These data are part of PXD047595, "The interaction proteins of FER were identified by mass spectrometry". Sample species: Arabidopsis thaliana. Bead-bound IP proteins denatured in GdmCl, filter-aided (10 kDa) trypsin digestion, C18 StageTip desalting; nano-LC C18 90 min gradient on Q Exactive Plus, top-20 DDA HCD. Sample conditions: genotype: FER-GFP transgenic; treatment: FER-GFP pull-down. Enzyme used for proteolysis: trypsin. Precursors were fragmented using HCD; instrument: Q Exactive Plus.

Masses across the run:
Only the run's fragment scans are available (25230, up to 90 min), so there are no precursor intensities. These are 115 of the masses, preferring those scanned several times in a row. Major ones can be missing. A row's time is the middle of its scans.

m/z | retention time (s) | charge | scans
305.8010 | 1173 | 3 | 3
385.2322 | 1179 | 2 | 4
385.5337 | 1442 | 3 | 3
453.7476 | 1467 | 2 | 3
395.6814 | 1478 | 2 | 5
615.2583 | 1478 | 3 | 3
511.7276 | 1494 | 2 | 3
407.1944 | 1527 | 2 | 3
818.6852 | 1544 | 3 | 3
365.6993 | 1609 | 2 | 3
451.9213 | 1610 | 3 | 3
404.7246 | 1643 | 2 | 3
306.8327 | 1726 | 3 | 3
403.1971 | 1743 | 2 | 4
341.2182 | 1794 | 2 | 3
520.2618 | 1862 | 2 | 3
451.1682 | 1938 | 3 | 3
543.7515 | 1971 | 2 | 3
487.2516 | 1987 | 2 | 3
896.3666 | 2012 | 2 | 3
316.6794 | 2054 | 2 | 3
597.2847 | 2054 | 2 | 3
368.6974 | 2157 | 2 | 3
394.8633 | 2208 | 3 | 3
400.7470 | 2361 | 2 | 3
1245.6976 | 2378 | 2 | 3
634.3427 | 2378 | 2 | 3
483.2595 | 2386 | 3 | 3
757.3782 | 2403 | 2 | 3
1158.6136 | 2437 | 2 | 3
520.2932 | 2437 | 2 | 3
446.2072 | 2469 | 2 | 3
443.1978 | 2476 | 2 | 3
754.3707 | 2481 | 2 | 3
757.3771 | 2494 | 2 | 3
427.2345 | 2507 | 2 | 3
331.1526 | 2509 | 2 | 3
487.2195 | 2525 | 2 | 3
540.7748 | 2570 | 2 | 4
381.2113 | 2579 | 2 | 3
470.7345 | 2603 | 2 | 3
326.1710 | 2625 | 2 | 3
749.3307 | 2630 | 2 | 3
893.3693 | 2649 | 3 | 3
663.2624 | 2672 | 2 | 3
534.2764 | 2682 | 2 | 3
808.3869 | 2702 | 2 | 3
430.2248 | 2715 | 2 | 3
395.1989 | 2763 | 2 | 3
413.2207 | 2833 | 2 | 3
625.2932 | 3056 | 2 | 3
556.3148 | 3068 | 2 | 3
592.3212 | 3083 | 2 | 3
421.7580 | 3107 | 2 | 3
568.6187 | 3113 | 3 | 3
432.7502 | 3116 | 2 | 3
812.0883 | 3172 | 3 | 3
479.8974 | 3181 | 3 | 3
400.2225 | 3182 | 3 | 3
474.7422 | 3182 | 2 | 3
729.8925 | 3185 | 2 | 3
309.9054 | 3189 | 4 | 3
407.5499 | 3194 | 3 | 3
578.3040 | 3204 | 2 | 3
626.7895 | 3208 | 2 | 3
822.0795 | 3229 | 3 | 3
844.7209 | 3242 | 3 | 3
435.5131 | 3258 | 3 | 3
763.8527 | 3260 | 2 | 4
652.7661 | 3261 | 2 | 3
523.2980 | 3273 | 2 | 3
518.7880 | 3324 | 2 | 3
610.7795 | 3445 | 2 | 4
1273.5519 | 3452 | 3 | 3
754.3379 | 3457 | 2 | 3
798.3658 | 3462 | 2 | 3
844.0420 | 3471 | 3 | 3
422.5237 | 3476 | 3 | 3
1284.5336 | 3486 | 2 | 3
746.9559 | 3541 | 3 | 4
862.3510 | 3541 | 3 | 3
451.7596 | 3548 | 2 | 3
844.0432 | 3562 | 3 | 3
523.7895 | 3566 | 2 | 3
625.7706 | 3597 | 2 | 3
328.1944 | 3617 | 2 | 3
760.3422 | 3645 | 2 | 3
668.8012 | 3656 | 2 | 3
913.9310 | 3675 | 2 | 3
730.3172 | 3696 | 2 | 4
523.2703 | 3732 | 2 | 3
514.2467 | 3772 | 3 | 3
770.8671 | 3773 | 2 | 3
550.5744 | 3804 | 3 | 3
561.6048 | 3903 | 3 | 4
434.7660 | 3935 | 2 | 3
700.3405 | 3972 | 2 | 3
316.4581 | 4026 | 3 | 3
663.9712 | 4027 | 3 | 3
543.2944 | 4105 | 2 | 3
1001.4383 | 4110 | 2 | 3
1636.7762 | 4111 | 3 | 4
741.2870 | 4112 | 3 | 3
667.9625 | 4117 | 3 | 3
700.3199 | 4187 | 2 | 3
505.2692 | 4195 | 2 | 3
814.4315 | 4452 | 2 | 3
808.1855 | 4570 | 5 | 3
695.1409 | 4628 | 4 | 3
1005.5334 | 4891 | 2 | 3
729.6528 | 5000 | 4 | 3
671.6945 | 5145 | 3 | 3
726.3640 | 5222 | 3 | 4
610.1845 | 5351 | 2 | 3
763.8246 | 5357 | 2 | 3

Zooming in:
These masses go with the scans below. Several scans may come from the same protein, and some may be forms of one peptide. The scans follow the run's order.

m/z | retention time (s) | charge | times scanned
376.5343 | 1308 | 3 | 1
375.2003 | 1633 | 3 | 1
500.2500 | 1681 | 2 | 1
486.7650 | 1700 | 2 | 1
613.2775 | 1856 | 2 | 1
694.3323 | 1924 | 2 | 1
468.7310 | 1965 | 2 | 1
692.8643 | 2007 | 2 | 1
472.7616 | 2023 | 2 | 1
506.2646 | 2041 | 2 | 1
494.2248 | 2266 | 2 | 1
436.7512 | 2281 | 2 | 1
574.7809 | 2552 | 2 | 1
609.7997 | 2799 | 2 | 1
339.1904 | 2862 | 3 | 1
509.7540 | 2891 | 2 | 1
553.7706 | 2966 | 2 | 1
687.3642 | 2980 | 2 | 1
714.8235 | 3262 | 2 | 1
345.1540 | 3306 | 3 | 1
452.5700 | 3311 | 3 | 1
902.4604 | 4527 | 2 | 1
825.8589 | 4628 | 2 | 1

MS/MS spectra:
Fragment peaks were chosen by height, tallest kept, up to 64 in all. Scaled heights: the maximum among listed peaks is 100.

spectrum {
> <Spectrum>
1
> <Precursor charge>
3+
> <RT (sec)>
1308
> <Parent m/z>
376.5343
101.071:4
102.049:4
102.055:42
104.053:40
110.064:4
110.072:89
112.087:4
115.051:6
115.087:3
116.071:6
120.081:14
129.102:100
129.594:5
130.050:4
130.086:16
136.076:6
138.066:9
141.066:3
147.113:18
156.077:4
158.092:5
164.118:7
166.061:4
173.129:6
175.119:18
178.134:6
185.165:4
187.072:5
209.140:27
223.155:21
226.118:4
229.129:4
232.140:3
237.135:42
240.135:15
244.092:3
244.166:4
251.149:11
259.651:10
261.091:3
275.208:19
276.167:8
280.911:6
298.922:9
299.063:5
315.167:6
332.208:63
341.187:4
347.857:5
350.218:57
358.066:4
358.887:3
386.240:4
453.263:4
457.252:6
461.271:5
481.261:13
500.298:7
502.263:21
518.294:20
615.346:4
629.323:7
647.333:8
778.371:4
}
Candidates, best first:
* HVIMEGGEKK (0.99)
From: FT-interacting protein 4 (FTIP4, Q9C8H3)
Ions assigned: immonium E (102.055), immonium M (104.053), b2-H2O^2 (110.064), immonium H (110.072), internal GG (115.051), y1-H2O (129.102), y2-NH3^2 (129.594), y1-NH3 (130.086), y1 (147.113), internal EG (187.072), a2 (209.140), b2 (237.135), internal EGG (244.092), y5^2 (259.651), internal ME (261.091), y2 (275.208), y6-H2O^2 (315.167), b3-H2O (332.208), b3 (350.218), y3-H2O (386.240), a4 (453.263), y4 (461.271), b4 (481.261), y5 (518.294), y6-H2O (629.323), y6 (647.333), y7 (778.371)

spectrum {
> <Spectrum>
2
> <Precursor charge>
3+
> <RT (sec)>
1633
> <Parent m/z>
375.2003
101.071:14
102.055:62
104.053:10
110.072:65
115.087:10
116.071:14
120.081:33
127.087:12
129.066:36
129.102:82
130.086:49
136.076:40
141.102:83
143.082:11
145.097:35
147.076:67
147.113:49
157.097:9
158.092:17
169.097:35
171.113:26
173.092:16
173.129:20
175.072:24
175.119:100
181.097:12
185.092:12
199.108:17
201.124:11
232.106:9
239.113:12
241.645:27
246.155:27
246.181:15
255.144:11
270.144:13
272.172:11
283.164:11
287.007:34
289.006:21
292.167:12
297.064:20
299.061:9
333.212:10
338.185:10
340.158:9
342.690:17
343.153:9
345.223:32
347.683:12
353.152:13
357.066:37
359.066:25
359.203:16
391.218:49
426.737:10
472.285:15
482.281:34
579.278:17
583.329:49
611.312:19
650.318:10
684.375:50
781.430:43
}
Candidates, best first:
* SSPAPTTHVAR (0.99)
From: Nuclear transport factor 2 (NTF2, Q9FME2)
Ions assigned: immonium H (110.072), a2 (147.076), y1-NH3 (158.092), b2 (175.072), y1 (175.119), y4^2 (241.645), y2 (246.155), internal APT (270.144), y5-H2O^2 (283.164), y5^2 (292.167), internal TTH (340.158), y6^2 (342.690), y3 (345.223), y7^2 (391.218), y8^2 (426.737), y4 (482.281), y5 (583.329), y6 (684.375), y7 (781.430)

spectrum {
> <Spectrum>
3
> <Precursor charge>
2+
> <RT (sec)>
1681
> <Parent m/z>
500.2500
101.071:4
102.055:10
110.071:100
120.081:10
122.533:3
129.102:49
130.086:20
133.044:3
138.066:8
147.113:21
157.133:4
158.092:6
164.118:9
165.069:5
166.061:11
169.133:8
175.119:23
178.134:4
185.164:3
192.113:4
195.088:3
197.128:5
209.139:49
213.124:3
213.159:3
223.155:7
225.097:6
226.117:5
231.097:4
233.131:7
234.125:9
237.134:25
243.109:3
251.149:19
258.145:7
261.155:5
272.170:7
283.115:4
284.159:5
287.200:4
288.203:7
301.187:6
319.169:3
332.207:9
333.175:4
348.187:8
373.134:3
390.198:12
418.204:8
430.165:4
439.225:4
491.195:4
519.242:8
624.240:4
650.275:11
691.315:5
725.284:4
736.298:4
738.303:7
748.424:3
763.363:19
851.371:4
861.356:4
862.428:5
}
Relative to scan 1, the neutral mass is about 128.10 Da lighter. Recurring here: that scan's b2 and y1. Moved by the same mass: scan 1's y4 to 333.175 (y3 here), y5 to 390.198 (y4 here), y6 to 519.242 (y5 here), y7 to 650.275 (y6 here).
Candidates, best first:
* HVIMEGGEK (0.99)
From: FT-interacting protein 4 (FTIP4, Q9C8H3)
Ions assigned: immonium E (102.055), immonium H (110.071), y1-H2O (129.102), y1-NH3 (130.086), y1 (147.113), internal VI-CO (185.164), a2 (209.139), internal VI (213.159), b2 (237.134), y2-H2O (258.145), b3-H2O (332.207), y3 (333.175), internal EGGE (373.134), y4 (390.198), y5 (519.242), y6 (650.275), y7 (763.363), y8 (862.428)

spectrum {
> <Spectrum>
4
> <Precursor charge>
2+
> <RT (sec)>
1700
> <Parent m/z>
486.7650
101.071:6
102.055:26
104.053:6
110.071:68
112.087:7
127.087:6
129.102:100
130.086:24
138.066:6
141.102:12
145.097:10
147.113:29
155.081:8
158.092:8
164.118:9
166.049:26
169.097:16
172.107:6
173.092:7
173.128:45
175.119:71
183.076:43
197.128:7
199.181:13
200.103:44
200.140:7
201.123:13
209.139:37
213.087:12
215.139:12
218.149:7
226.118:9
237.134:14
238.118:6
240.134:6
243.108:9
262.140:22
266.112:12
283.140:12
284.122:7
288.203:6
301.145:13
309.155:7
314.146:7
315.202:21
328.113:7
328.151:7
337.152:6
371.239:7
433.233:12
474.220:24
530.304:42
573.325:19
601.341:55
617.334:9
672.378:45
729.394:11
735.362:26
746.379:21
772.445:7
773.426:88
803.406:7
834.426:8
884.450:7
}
Candidates, best first:
* AQTAAGNAIR (0.99)
From: Small ribosomal subunit protein uS11c (rps11, P56802)
Ions assigned: immonium Q (101.071), immonium R-NH3 (112.087), y1-NH3 (158.092), a2 (172.107), y1 (175.119), b2-NH3 (183.076), b2 (200.103), internal AGN (243.108), b3-H2O (283.140), b3-NH3 (284.122), y2 (288.203), internal AAGN (314.146), y5 (530.304), y6 (601.341), y7 (672.378), y8 (773.426), y9-NH3 (884.450)

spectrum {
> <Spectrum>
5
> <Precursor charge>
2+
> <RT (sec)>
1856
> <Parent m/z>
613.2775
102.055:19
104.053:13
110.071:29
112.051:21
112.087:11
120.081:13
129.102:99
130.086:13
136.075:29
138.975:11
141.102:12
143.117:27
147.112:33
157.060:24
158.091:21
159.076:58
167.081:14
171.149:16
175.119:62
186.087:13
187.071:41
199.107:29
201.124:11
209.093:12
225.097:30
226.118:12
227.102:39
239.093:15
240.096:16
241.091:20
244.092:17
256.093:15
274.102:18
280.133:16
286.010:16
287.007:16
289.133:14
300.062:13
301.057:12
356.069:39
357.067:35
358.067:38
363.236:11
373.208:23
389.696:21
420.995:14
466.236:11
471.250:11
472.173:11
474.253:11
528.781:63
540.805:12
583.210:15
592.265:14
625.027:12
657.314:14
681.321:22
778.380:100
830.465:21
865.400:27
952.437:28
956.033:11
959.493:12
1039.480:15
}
Candidates, best first:
* DASSSPSQYQR (0.99)
From: Beta-ketoacyl-[acyl-carrier-protein] synthase III, chloroplastic (At1g62640, P49243)
Ions assigned: immonium R-NH3 (112.087), immonium Y (136.075), y1-NH3 (158.091), a2 (159.076), y1 (175.119), b2 (187.071), b3-H2O (256.093), b3 (274.102), y6^2 (389.696), y3 (466.236), y5 (681.321), y6 (778.380), y7 (865.400), y8 (952.437), y9 (1039.480)

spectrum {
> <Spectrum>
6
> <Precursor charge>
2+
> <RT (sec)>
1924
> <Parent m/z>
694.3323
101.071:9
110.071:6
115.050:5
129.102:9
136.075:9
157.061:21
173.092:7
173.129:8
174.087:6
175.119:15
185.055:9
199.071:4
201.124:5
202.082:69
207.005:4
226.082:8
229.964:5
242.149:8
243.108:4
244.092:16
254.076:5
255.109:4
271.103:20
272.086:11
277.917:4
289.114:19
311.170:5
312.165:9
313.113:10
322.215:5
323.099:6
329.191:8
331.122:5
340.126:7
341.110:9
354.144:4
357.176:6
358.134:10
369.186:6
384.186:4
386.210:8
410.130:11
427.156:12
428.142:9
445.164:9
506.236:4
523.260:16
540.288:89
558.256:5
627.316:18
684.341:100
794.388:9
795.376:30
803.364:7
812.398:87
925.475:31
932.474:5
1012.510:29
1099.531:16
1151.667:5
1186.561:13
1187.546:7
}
Candidates, best first:
* SNSSSIQGSPGGPGR (0.99)
From: RRM domain-containing protein (C24_LOCUS11950, A0A5S9XA36)
Ions assigned: immonium Q (101.071), internal GG (115.050), internal SI-CO (173.129), a2 (174.087), y1 (175.119), b2-NH3 (185.055), internal SI (201.124), b2 (202.082), internal IQ (242.149), b3-H2O (271.103), b3-NH3 (272.086), b3 (289.114), y3-NH3 (312.165), y3 (329.191), b4-H2O (358.134), y4-NH3 (369.186), y4 (386.210), b5-H2O (445.164), y6-NH3 (523.260), y6 (540.288), b6-H2O (558.256), y7 (627.316), y8 (684.341), y9-H2O (794.388), y9-NH3 (795.376), y9 (812.398), y10 (925.475), y11 (1012.510), y12 (1099.531), y13 (1186.561)

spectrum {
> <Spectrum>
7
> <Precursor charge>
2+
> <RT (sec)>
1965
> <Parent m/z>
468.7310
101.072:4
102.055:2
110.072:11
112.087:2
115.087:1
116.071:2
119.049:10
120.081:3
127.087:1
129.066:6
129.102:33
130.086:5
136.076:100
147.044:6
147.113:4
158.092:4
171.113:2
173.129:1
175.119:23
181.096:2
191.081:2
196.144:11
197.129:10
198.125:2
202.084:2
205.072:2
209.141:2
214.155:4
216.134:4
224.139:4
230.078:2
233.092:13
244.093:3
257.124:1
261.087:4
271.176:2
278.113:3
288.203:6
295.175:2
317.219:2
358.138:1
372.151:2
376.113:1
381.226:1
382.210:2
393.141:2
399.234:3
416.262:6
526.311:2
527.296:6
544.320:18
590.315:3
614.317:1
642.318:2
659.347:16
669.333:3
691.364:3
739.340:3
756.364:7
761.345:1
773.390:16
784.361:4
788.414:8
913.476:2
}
Candidates, best first:
* YNDQQLR (0.99)
From: Large ribosomal subunit protein uL1c (RPL1, Q9LY66)
Ions assigned: immonium Q (101.072), immonium R-NH3 (112.087), immonium Y (136.076), y1-NH3 (158.092), y1 (175.119), internal ND-CO (202.084), internal ND (230.078), internal DQ (244.093), internal QQ (257.124), b2-NH3 (261.087), y2-NH3 (271.176), b2 (278.113), y2 (288.203), internal NDQ (358.138), internal DQQ (372.151), b3-NH3 (376.113), b3 (393.141), y3-NH3 (399.234), y3 (416.262), y4-H2O (526.311), y4-NH3 (527.296), y4 (544.320), y5-NH3 (642.318), y5 (659.347), y6-NH3 (756.364), y6 (773.390)

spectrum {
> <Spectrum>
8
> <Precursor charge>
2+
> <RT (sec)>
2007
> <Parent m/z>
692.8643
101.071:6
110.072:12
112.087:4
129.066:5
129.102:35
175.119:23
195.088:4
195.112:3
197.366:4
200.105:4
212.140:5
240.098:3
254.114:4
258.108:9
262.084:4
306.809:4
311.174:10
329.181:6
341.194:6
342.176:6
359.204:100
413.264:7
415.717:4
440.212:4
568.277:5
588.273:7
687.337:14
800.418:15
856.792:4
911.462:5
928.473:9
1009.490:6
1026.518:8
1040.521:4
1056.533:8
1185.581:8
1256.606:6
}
Candidates, best first:
* KAEQQLVNDPSR (0.99)
From: Aspartate aminotransferase, cytoplasmic isozyme 1 (ASP2, P46645)
Ions assigned: immonium Q (101.071), immonium R-NH3 (112.087), y1 (175.119), internal EQ-H2O (240.098), internal EQ (258.108), b3-H2O (311.174), b3 (329.181), y3-H2O (341.194), y3-NH3 (342.176), y3 (359.204), b4-NH3 (440.212), b5-NH3 (568.277), y5 (588.273), y6 (687.337), y7 (800.418), y8-NH3 (911.462), y8 (928.473), b9-NH3 (1009.490), b9 (1026.518), y9 (1056.533), y10 (1185.581), y11 (1256.606)

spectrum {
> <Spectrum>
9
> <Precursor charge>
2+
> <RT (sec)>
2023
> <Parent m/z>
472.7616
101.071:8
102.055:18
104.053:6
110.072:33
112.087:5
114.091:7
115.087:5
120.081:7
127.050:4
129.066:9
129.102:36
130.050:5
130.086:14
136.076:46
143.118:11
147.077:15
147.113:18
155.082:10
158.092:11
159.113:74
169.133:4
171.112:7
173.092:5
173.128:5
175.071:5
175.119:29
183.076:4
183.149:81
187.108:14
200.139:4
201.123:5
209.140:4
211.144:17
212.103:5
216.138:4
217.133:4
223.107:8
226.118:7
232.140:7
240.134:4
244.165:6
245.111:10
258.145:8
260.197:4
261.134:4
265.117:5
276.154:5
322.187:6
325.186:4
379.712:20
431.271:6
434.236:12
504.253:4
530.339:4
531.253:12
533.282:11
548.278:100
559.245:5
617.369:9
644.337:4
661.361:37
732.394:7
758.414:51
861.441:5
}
Candidates, best first:
* SVPINGTTR (0.98)
From: Nuclear transport factor 2 (NTF2, Q9FME2)
Ions assigned: immonium R-NH3 (112.087), y1-NH3 (158.092), a2 (159.113), y1 (175.119), internal PI-CO (183.149), b2 (187.108), internal PI (211.144), internal PIN (325.186), y7^2 (379.712), y4 (434.236), y5-NH3 (531.253), y5 (548.278), y6-NH3 (644.337), y6 (661.361), y7 (758.414)

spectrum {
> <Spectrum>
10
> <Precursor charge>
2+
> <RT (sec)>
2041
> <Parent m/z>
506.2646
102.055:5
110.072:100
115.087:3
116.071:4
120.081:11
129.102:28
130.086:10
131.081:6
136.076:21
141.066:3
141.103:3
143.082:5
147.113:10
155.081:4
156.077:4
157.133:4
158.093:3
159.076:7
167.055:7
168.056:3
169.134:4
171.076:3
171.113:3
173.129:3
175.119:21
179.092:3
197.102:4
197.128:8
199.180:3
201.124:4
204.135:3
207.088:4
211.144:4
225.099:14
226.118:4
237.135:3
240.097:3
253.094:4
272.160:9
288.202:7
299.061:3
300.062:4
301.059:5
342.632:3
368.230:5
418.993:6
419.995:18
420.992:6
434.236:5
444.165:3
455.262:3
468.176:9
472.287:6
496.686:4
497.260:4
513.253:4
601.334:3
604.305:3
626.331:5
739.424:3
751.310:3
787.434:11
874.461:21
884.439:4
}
Candidates, best first:
* HSSVESPLR (0.98)
From: Multicopper oxidase LPR2 (LPR2, Q949X9)
Ions assigned: immonium E (102.055), immonium H (110.072), y1-NH3 (158.093), y1 (175.119), a2 (197.102), b2-H2O (207.088), internal PL (211.144), b2 (225.099), y2 (288.202), y3-NH3 (368.230), y4-NH3 (455.262), y4 (472.287), prec-H2O^2 (497.260), y5 (601.334), y7 (787.434), y8 (874.461)

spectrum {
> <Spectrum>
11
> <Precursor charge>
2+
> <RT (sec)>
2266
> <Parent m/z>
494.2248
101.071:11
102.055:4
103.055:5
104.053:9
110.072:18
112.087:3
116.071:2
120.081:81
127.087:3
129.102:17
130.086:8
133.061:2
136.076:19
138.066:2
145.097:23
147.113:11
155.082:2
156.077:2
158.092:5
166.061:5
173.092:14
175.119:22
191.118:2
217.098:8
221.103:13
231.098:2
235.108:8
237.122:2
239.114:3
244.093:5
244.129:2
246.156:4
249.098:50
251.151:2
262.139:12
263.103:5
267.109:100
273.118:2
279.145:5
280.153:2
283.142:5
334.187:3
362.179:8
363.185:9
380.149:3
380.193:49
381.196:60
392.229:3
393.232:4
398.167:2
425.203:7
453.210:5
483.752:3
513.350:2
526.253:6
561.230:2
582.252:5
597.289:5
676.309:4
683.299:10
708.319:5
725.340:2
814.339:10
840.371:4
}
Candidates, best first:
* FDQATYDK (0.98)
From: Small ribosomal subunit protein eS25x (RPS25D, Q8GYL5) (or a close relative)
Ions assigned: immonium Q (101.071), immonium F (120.081), y1-H2O (129.102), y1-NH3 (130.086), immonium Y (136.076), y1 (147.113), a2 (235.108), y2-H2O (244.129), y2 (262.139), b2 (263.103), y3 (425.203), y4 (526.253), y5 (597.289), y6-NH3 (708.319), y6 (725.340), y7 (840.371)

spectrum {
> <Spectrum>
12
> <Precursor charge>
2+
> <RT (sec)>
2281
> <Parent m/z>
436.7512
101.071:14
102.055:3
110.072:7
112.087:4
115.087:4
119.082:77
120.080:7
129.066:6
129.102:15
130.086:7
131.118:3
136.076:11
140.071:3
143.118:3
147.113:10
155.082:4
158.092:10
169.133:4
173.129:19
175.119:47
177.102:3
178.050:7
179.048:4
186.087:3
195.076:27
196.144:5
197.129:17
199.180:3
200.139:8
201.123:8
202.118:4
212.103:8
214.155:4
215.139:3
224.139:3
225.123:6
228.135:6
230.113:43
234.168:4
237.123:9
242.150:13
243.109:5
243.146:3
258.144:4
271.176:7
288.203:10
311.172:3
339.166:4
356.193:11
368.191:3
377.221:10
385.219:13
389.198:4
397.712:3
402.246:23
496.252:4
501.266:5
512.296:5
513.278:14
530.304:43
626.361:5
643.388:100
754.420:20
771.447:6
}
Candidates, best first:
* TQLQNIR (0.99)
From: Large ribosomal subunit protein uL10y (RPP0B, Q42112) (or a close relative)
Ions assigned: immonium Q (101.071), immonium R-NH3 (112.087), y1-NH3 (158.092), y1 (175.119), internal NI-CO (200.139), a2 (202.118), b2-H2O (212.103), internal QL-CO (214.155), internal NI (228.135), b2 (230.113), internal QL (242.150), internal QN (243.109), y2-NH3 (271.176), y2 (288.203), internal LQN (356.193), y3-NH3 (385.219), y3 (402.246), y4-H2O (512.296), y4-NH3 (513.278), y4 (530.304), y5-NH3 (626.361), y5 (643.388), y6-NH3 (754.420), y6 (771.447)

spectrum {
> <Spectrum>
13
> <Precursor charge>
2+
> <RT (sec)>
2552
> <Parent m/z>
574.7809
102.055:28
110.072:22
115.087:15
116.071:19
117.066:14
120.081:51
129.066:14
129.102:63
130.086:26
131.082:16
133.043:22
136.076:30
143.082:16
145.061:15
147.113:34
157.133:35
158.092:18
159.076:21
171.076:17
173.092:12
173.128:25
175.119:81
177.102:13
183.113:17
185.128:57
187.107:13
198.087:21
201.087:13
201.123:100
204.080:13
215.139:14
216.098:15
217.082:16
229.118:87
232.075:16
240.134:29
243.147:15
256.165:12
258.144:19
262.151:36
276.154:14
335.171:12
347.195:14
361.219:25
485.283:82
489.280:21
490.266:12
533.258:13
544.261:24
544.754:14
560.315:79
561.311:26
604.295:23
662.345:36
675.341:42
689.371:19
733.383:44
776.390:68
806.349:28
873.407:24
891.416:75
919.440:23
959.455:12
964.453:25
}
Candidates, best first:
* GSLDTDAQSVR (0.99)
From: Aspartate aminotransferase, cytoplasmic isozyme 1 (ASP2, P46645)
Ions assigned: a2 (117.066), b2 (145.061), y1-NH3 (158.092), y1 (175.119), b3-H2O (240.134), b3 (258.144), y3 (361.219), y4 (489.280), y5 (560.315), y6 (675.341), y7 (776.390), y8-H2O (873.407), y8 (891.416)

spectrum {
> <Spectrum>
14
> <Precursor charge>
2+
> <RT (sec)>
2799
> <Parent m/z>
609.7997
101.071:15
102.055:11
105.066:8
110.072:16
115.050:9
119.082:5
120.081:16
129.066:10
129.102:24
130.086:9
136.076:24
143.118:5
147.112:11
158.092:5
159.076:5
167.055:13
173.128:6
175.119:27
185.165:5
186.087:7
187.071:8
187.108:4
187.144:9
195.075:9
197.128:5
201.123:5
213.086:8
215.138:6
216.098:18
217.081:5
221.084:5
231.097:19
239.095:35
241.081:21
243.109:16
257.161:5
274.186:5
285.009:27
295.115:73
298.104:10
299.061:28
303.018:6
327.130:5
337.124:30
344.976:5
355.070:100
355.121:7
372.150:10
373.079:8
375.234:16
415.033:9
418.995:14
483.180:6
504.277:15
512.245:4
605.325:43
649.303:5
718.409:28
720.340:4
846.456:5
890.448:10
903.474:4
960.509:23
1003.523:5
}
Candidates, best first:
* EEGGQLTETVR (0.99)
From: Chaperone protein ClpB3, chloroplastic (CLPB3, Q9LF37)
Ions assigned: immonium Q (101.071), a1 (102.055), y1-NH3 (158.092), y1 (175.119), a2 (231.097), b2-H2O (241.081), internal GGQ (243.109), y2-NH3 (257.161), y2 (274.186), b3-H2O (298.104), b4-H2O (355.121), internal EGGQ (372.150), y3 (375.234), b5-H2O (483.180), y4 (504.277), y5 (605.325), y6 (718.409), y9 (960.509)

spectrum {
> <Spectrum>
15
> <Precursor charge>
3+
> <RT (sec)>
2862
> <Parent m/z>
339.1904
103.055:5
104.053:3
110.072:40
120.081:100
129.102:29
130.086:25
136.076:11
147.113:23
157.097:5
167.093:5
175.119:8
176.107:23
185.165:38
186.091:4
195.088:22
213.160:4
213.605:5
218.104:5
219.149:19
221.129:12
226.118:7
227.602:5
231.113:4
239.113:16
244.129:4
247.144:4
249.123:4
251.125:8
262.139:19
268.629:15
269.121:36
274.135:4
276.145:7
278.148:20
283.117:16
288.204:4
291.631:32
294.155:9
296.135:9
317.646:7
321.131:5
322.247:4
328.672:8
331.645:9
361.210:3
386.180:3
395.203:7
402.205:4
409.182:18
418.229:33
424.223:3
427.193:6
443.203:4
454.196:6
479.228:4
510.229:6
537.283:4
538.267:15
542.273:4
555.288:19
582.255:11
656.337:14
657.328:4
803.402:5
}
Candidates, best first:
* LVFTHGVDK (0.99)
From: Patellin-2 (PATL2, Q56ZI2)
Ions assigned: immonium H (110.072), immonium F (120.081), y1-H2O (129.102), y1-NH3 (130.086), y1 (147.113), internal GV (157.097), internal HG-CO (167.093), a2 (185.165), internal HG (195.088), b2 (213.160), internal VF-CO (219.149), internal FT-CO (221.129), internal FT-H2O (231.113), internal TH (239.113), y2-H2O (244.129), internal VF (247.144), internal FT (249.123), y2 (262.139), y5^2 (278.148), internal HGV (294.155), internal THG (296.135), y6^2 (328.672), y3 (361.210), internal FTH (386.180), internal THGV (395.203), y7^2 (402.205), internal HGVD (409.182), y4 (418.229), internal FTHG (443.203), y5-H2O (537.283), y5-NH3 (538.267), y5 (555.288), y6 (656.337), y7 (803.402)

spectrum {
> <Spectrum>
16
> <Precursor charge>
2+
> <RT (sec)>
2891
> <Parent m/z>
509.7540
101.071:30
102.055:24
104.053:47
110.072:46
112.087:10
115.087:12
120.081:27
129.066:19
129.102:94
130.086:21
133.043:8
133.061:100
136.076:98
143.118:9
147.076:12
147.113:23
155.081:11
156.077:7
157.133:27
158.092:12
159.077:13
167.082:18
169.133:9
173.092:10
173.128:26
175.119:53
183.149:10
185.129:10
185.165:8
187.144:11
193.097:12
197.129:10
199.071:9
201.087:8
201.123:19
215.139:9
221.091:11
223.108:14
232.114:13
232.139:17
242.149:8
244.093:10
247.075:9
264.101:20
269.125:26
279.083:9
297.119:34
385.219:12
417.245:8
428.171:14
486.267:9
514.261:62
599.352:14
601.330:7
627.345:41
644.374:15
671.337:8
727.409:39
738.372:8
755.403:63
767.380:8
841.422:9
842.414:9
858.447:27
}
Candidates, best first:
* RVEELQMN (0.98)
From: Small ribosomal subunit protein uS3c (rps3, P56798)
Ions assigned: immonium Q (101.071), immonium E (102.055), immonium M (104.053), immonium R-NH3 (112.087), y1 (133.061), y2-NH3 (247.075), y2 (264.101), b3 (385.219), a4 (486.267), b4 (514.261), a5 (599.352), b5 (627.345), a6 (727.409), b6-NH3 (738.372), b6 (755.403)

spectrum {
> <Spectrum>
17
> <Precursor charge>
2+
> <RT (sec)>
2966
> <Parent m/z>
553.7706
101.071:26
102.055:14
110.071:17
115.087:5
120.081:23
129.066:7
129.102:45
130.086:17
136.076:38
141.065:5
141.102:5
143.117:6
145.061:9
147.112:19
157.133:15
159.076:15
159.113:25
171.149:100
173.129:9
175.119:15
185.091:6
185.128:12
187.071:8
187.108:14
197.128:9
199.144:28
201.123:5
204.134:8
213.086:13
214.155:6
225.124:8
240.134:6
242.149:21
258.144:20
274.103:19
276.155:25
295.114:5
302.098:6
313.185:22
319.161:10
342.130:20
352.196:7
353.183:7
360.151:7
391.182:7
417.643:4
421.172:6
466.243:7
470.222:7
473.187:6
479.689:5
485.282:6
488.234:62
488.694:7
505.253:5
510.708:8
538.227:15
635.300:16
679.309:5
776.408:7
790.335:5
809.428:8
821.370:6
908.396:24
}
Candidates, best first:
* VVSGEFPDEK (0.99)
From: Gamma-glutamyl peptidase 1 (GGP1, Q9M0A7)
Ions assigned: immonium E (102.055), immonium F (120.081), y1-H2O (129.102), y1-NH3 (130.086), y1 (147.112), a2 (171.149), b2 (199.144), y2-H2O (258.144), internal SGE (274.103), y2 (276.155), internal PDE (342.130), y3 (391.182), internal SGEF (421.172), y4-H2O (470.222), y4 (488.234), y5 (635.300), y7 (821.370), y8 (908.396)

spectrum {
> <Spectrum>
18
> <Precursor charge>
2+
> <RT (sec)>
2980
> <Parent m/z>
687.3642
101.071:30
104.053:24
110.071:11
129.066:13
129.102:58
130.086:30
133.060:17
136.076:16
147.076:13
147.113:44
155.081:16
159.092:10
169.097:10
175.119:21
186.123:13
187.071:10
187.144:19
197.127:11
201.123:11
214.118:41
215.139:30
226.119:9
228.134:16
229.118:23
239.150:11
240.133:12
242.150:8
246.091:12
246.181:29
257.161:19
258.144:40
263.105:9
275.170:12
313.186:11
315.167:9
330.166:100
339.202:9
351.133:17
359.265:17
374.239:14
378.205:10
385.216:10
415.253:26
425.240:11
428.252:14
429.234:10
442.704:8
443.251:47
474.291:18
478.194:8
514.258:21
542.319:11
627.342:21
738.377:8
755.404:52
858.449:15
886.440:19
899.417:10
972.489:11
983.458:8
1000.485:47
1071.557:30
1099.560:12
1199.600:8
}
Relative to scan 16, this peptide measures about 355.22 Da heavier. Recurring here: scan 16's b3, b4, b5 and b6.
Candidates, best first:
* RVEELQMNVQK (0.99)
From: Small ribosomal subunit protein uS3c (rps3, P56798)
Ions assigned: immonium Q (101.071), immonium M (104.053), y1-H2O (129.102), y1-NH3 (130.086), y1 (147.113), b2-NH3 (239.150), y2-H2O (257.161), y2-NH3 (258.144), y2 (275.170), y3 (374.239), b6^2 (378.205), b3 (385.216), b4 (514.258), b5 (627.342), b6-NH3 (738.377), b6 (755.404), a7 (858.449), b7 (886.440), y8-NH3 (972.489), b8-NH3 (983.458), b8 (1000.485), a9 (1071.557), b9 (1099.560), y10-H2O (1199.600)

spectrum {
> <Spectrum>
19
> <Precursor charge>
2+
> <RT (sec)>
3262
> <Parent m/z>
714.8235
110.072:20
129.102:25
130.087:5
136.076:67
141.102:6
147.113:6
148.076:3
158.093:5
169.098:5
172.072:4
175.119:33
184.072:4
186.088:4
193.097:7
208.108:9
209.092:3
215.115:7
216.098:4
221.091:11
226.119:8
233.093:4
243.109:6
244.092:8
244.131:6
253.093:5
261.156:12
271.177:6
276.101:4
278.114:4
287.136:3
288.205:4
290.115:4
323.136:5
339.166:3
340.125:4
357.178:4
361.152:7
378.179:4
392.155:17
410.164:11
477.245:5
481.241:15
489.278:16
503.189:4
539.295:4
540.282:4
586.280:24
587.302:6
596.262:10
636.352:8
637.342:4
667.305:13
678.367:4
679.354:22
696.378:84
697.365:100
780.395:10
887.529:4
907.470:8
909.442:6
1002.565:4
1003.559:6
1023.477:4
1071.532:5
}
Candidates, best first:
* YGGGANELADGYNK (0.99)
From: Probable aquaporin PIP2-4 (PIP2-4, Q9FF53)
Ions assigned: y1-H2O (129.102), y1-NH3 (130.087), immonium Y (136.076), y1 (147.113), internal GGG (172.072), internal GGA (186.088), a2 (193.097), b2 (221.091), internal GAN (243.109), internal ADG (244.092), y2-NH3 (244.131), y2 (261.156), b3 (278.114), internal NEL-H2O (339.166), internal NEL (357.178), y4 (481.241), b6-NH3 (503.189), y5 (596.262), y6 (667.305), y7 (780.395), y8 (909.442), y9 (1023.477)

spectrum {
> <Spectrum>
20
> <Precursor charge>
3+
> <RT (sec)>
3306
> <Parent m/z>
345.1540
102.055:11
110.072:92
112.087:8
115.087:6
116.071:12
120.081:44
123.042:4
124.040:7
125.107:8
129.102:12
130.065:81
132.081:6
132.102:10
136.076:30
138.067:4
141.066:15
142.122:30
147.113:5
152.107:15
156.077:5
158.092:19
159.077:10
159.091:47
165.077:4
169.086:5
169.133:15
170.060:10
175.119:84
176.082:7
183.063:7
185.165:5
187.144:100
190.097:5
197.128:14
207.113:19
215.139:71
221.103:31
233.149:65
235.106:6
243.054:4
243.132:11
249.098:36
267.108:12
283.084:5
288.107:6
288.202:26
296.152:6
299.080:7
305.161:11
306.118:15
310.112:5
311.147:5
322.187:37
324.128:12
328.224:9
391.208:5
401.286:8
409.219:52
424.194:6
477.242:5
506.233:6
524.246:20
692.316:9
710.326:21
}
Candidates, best first:
* GEHWDSFR (0.99)
From: Gamma-glutamyl peptidase 1 (GGP1, Q9M0A7)
Ions assigned: immonium E (102.055), immonium H (110.072), immonium R-NH3 (112.087), immonium F (120.081), y1-NH3 (158.092), a2 (159.077), immonium W (159.091), y1 (175.119), y2-NH3 (305.161), b3-H2O (306.118), y2 (322.187), b3 (324.128), y3-H2O (391.208), y3 (409.219), y6^2 (424.194), y4-H2O (506.233), y4 (524.246), y5-H2O (692.316), y5 (710.326)

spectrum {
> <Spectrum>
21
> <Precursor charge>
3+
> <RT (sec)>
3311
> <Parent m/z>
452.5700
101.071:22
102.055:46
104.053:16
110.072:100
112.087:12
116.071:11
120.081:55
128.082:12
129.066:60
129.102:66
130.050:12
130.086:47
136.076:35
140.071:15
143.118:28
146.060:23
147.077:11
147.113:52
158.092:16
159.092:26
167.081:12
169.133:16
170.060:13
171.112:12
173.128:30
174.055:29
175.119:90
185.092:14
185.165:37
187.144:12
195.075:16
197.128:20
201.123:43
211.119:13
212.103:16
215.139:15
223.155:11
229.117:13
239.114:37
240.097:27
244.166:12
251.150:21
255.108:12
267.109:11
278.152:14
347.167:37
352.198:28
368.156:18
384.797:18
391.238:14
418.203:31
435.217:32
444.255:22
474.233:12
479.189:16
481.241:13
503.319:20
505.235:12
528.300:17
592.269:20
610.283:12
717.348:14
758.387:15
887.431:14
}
Candidates, best first:
* QQIVETEHLMK (0.99)
From: Chaperone protein ClpB3, chloroplastic (CLPB3, Q9LF37)
Ions assigned: a1 (101.071), immonium E (102.055), immonium M (104.053), immonium H (110.072), y1-H2O (129.102), y1-NH3 (130.086), y1 (147.113), b2-H2O (239.114), b2-NH3 (240.097), y2 (278.152), b3-H2O (352.198), internal TEH (368.156), y3 (391.238), y7-H2O^2 (435.217), b8-H2O^2 (474.233), internal TEHL (481.241), y4 (528.300), y6 (758.387), y7 (887.431)

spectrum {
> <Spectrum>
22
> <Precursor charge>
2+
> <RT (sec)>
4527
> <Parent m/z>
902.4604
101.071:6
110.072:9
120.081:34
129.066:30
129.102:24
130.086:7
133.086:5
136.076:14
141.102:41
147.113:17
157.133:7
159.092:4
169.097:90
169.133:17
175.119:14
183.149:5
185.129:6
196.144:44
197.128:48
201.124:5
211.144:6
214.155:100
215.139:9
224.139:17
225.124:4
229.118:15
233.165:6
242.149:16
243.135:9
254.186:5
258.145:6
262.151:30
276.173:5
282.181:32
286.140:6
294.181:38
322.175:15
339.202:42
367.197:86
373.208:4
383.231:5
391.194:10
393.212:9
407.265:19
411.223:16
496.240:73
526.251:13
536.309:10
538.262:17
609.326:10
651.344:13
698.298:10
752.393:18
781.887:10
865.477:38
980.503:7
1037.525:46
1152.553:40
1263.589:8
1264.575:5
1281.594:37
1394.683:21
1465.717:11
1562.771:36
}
Candidates, best first:
* QIPALEDGDLTLFESR (0.99)
From: Glutathione S-transferase F8, chloroplastic (GSTF8, Q96266)
Ions assigned: a1 (101.071), immonium F (120.081), internal PA-CO (141.102), internal AL-CO (157.133), internal PA (169.097), y1 (175.119), internal IP-CO (183.149), internal AL (185.129), internal LT-H2O (197.128), internal DL-CO (201.124), internal IP (211.144), a2 (214.155), internal LT (215.139), b2-H2O (224.139), b2-NH3 (225.124), internal DL (229.118), b2 (242.149), internal LE (243.135), y2 (262.151), internal IPA (282.181), internal GDL (286.140), b3-NH3 (322.175), b3 (339.202), y3 (391.194), b4-NH3 (393.212), internal PALE (411.223), internal PALED (526.251), y4 (538.262), y5 (651.344), y6 (752.393), y14^2 (781.887), y7 (865.477), y8 (980.503), y9 (1037.525), y10 (1152.553), y11-H2O (1263.589), y11-NH3 (1264.575), y11 (1281.594), y12 (1394.683), y13 (1465.717), y14 (1562.771)

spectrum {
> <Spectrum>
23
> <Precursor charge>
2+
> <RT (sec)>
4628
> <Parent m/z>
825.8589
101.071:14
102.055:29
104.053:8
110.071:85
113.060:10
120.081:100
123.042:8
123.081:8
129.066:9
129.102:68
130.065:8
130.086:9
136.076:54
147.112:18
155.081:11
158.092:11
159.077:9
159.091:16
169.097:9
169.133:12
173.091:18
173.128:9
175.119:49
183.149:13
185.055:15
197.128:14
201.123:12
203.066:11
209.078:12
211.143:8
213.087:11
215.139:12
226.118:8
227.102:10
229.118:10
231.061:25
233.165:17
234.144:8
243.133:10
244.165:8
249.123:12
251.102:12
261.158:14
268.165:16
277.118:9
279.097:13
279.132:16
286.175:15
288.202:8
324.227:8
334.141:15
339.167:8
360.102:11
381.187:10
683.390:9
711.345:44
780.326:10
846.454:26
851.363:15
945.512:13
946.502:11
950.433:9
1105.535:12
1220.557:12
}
Candidates, best first:
* DDEADC(cam)VYTFFLR (0.99)
From: PLAT domain-containing protein 2 (PLAT2, Q9SIE7)
Ions assigned: immonium E (102.055), immonium F (120.081), immonium Y (136.076), y1-NH3 (158.092), y1 (175.119), a2 (203.066), b2 (231.061), y2 (288.202), b3 (360.102), y5 (683.390), y6 (846.454), y7 (945.512), y8 (1105.535), y9 (1220.557)

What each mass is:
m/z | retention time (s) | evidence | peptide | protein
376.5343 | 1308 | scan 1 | HVIMEGGEKK | FTIP4
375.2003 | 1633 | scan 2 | SSPAPTTHVAR | NTF2
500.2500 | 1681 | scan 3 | HVIMEGGEK | FTIP4
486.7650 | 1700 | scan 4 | AQTAAGNAIR | rps11
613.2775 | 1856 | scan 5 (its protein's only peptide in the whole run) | DASSSPSQYQR | At1g62640 (rests on one peptide)
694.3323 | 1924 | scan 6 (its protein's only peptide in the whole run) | SNSSSIQGSPGGPGR | RRM domain-containing protein (A0A5S9XA36) (rests on one peptide)
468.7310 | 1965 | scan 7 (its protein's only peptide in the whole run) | YNDQQLR | RPL1 (rests on one peptide)
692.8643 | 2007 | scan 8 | KAEQQLVNDPSR | ASP2
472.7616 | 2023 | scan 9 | SVPINGTTR | NTF2
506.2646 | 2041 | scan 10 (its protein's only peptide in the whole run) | HSSVESPLR | LPR2 (rests on one peptide)
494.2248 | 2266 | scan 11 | FDQATYDK | RPS25D (or a close relative)
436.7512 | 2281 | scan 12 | TQLQNIR | RPP0B (or a close relative)
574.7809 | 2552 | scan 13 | GSLDTDAQSVR | ASP2
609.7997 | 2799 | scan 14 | EEGGQLTETVR | CLPB3
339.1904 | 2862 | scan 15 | LVFTHGVDK | PATL2
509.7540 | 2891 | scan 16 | RVEELQMN | rps3
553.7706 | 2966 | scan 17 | VVSGEFPDEK | GGP1
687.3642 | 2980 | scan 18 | RVEELQMNVQK | rps3
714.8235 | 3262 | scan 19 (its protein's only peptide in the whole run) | YGGGANELADGYNK | PIP2-4 (rests on one peptide)
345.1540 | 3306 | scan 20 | GEHWDSFR | GGP1
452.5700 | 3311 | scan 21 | QQIVETEHLMK | CLPB3
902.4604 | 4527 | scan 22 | QIPALEDGDLTLFESR | GSTF8
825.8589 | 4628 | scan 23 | DDEADC(cam)VYTFFLR | PLAT2

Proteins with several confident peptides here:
- Scans 1 and 3: 2 peptides of FT-interacting protein 4 (FTIP4, Q9C8H3). These scans cover residues 310-319 of its 776 residues.
- Scans 2 and 9: 2 peptides of Nuclear transport factor 2 (NTF2, Q9FME2). These scans cover residues 143-151 and 239-249 of its 460 residues.
- Scans 8 and 13: 2 peptides of Aspartate aminotransferase, cytoplasmic isozyme 1 (ASP2, P46645). These scans cover residues 54-65 and 224-234 of its 405 residues.
- Scans 14 and 21: 2 peptides of Chaperone protein ClpB3, chloroplastic (CLPB3, Q9LF37). These scans cover residues 102-112 and 737-747 of its 968 residues.
- Scans 16 and 18: 2 peptides of Small ribosomal subunit protein uS3c (rps3, P56798). These scans cover residues 91-101 of its 218 residues.
- Scans 17 and 20: 2 peptides of Gamma-glutamyl peptidase 1 (GGP1, Q9M0A7). These scans cover residues 38-55 of its 250 residues.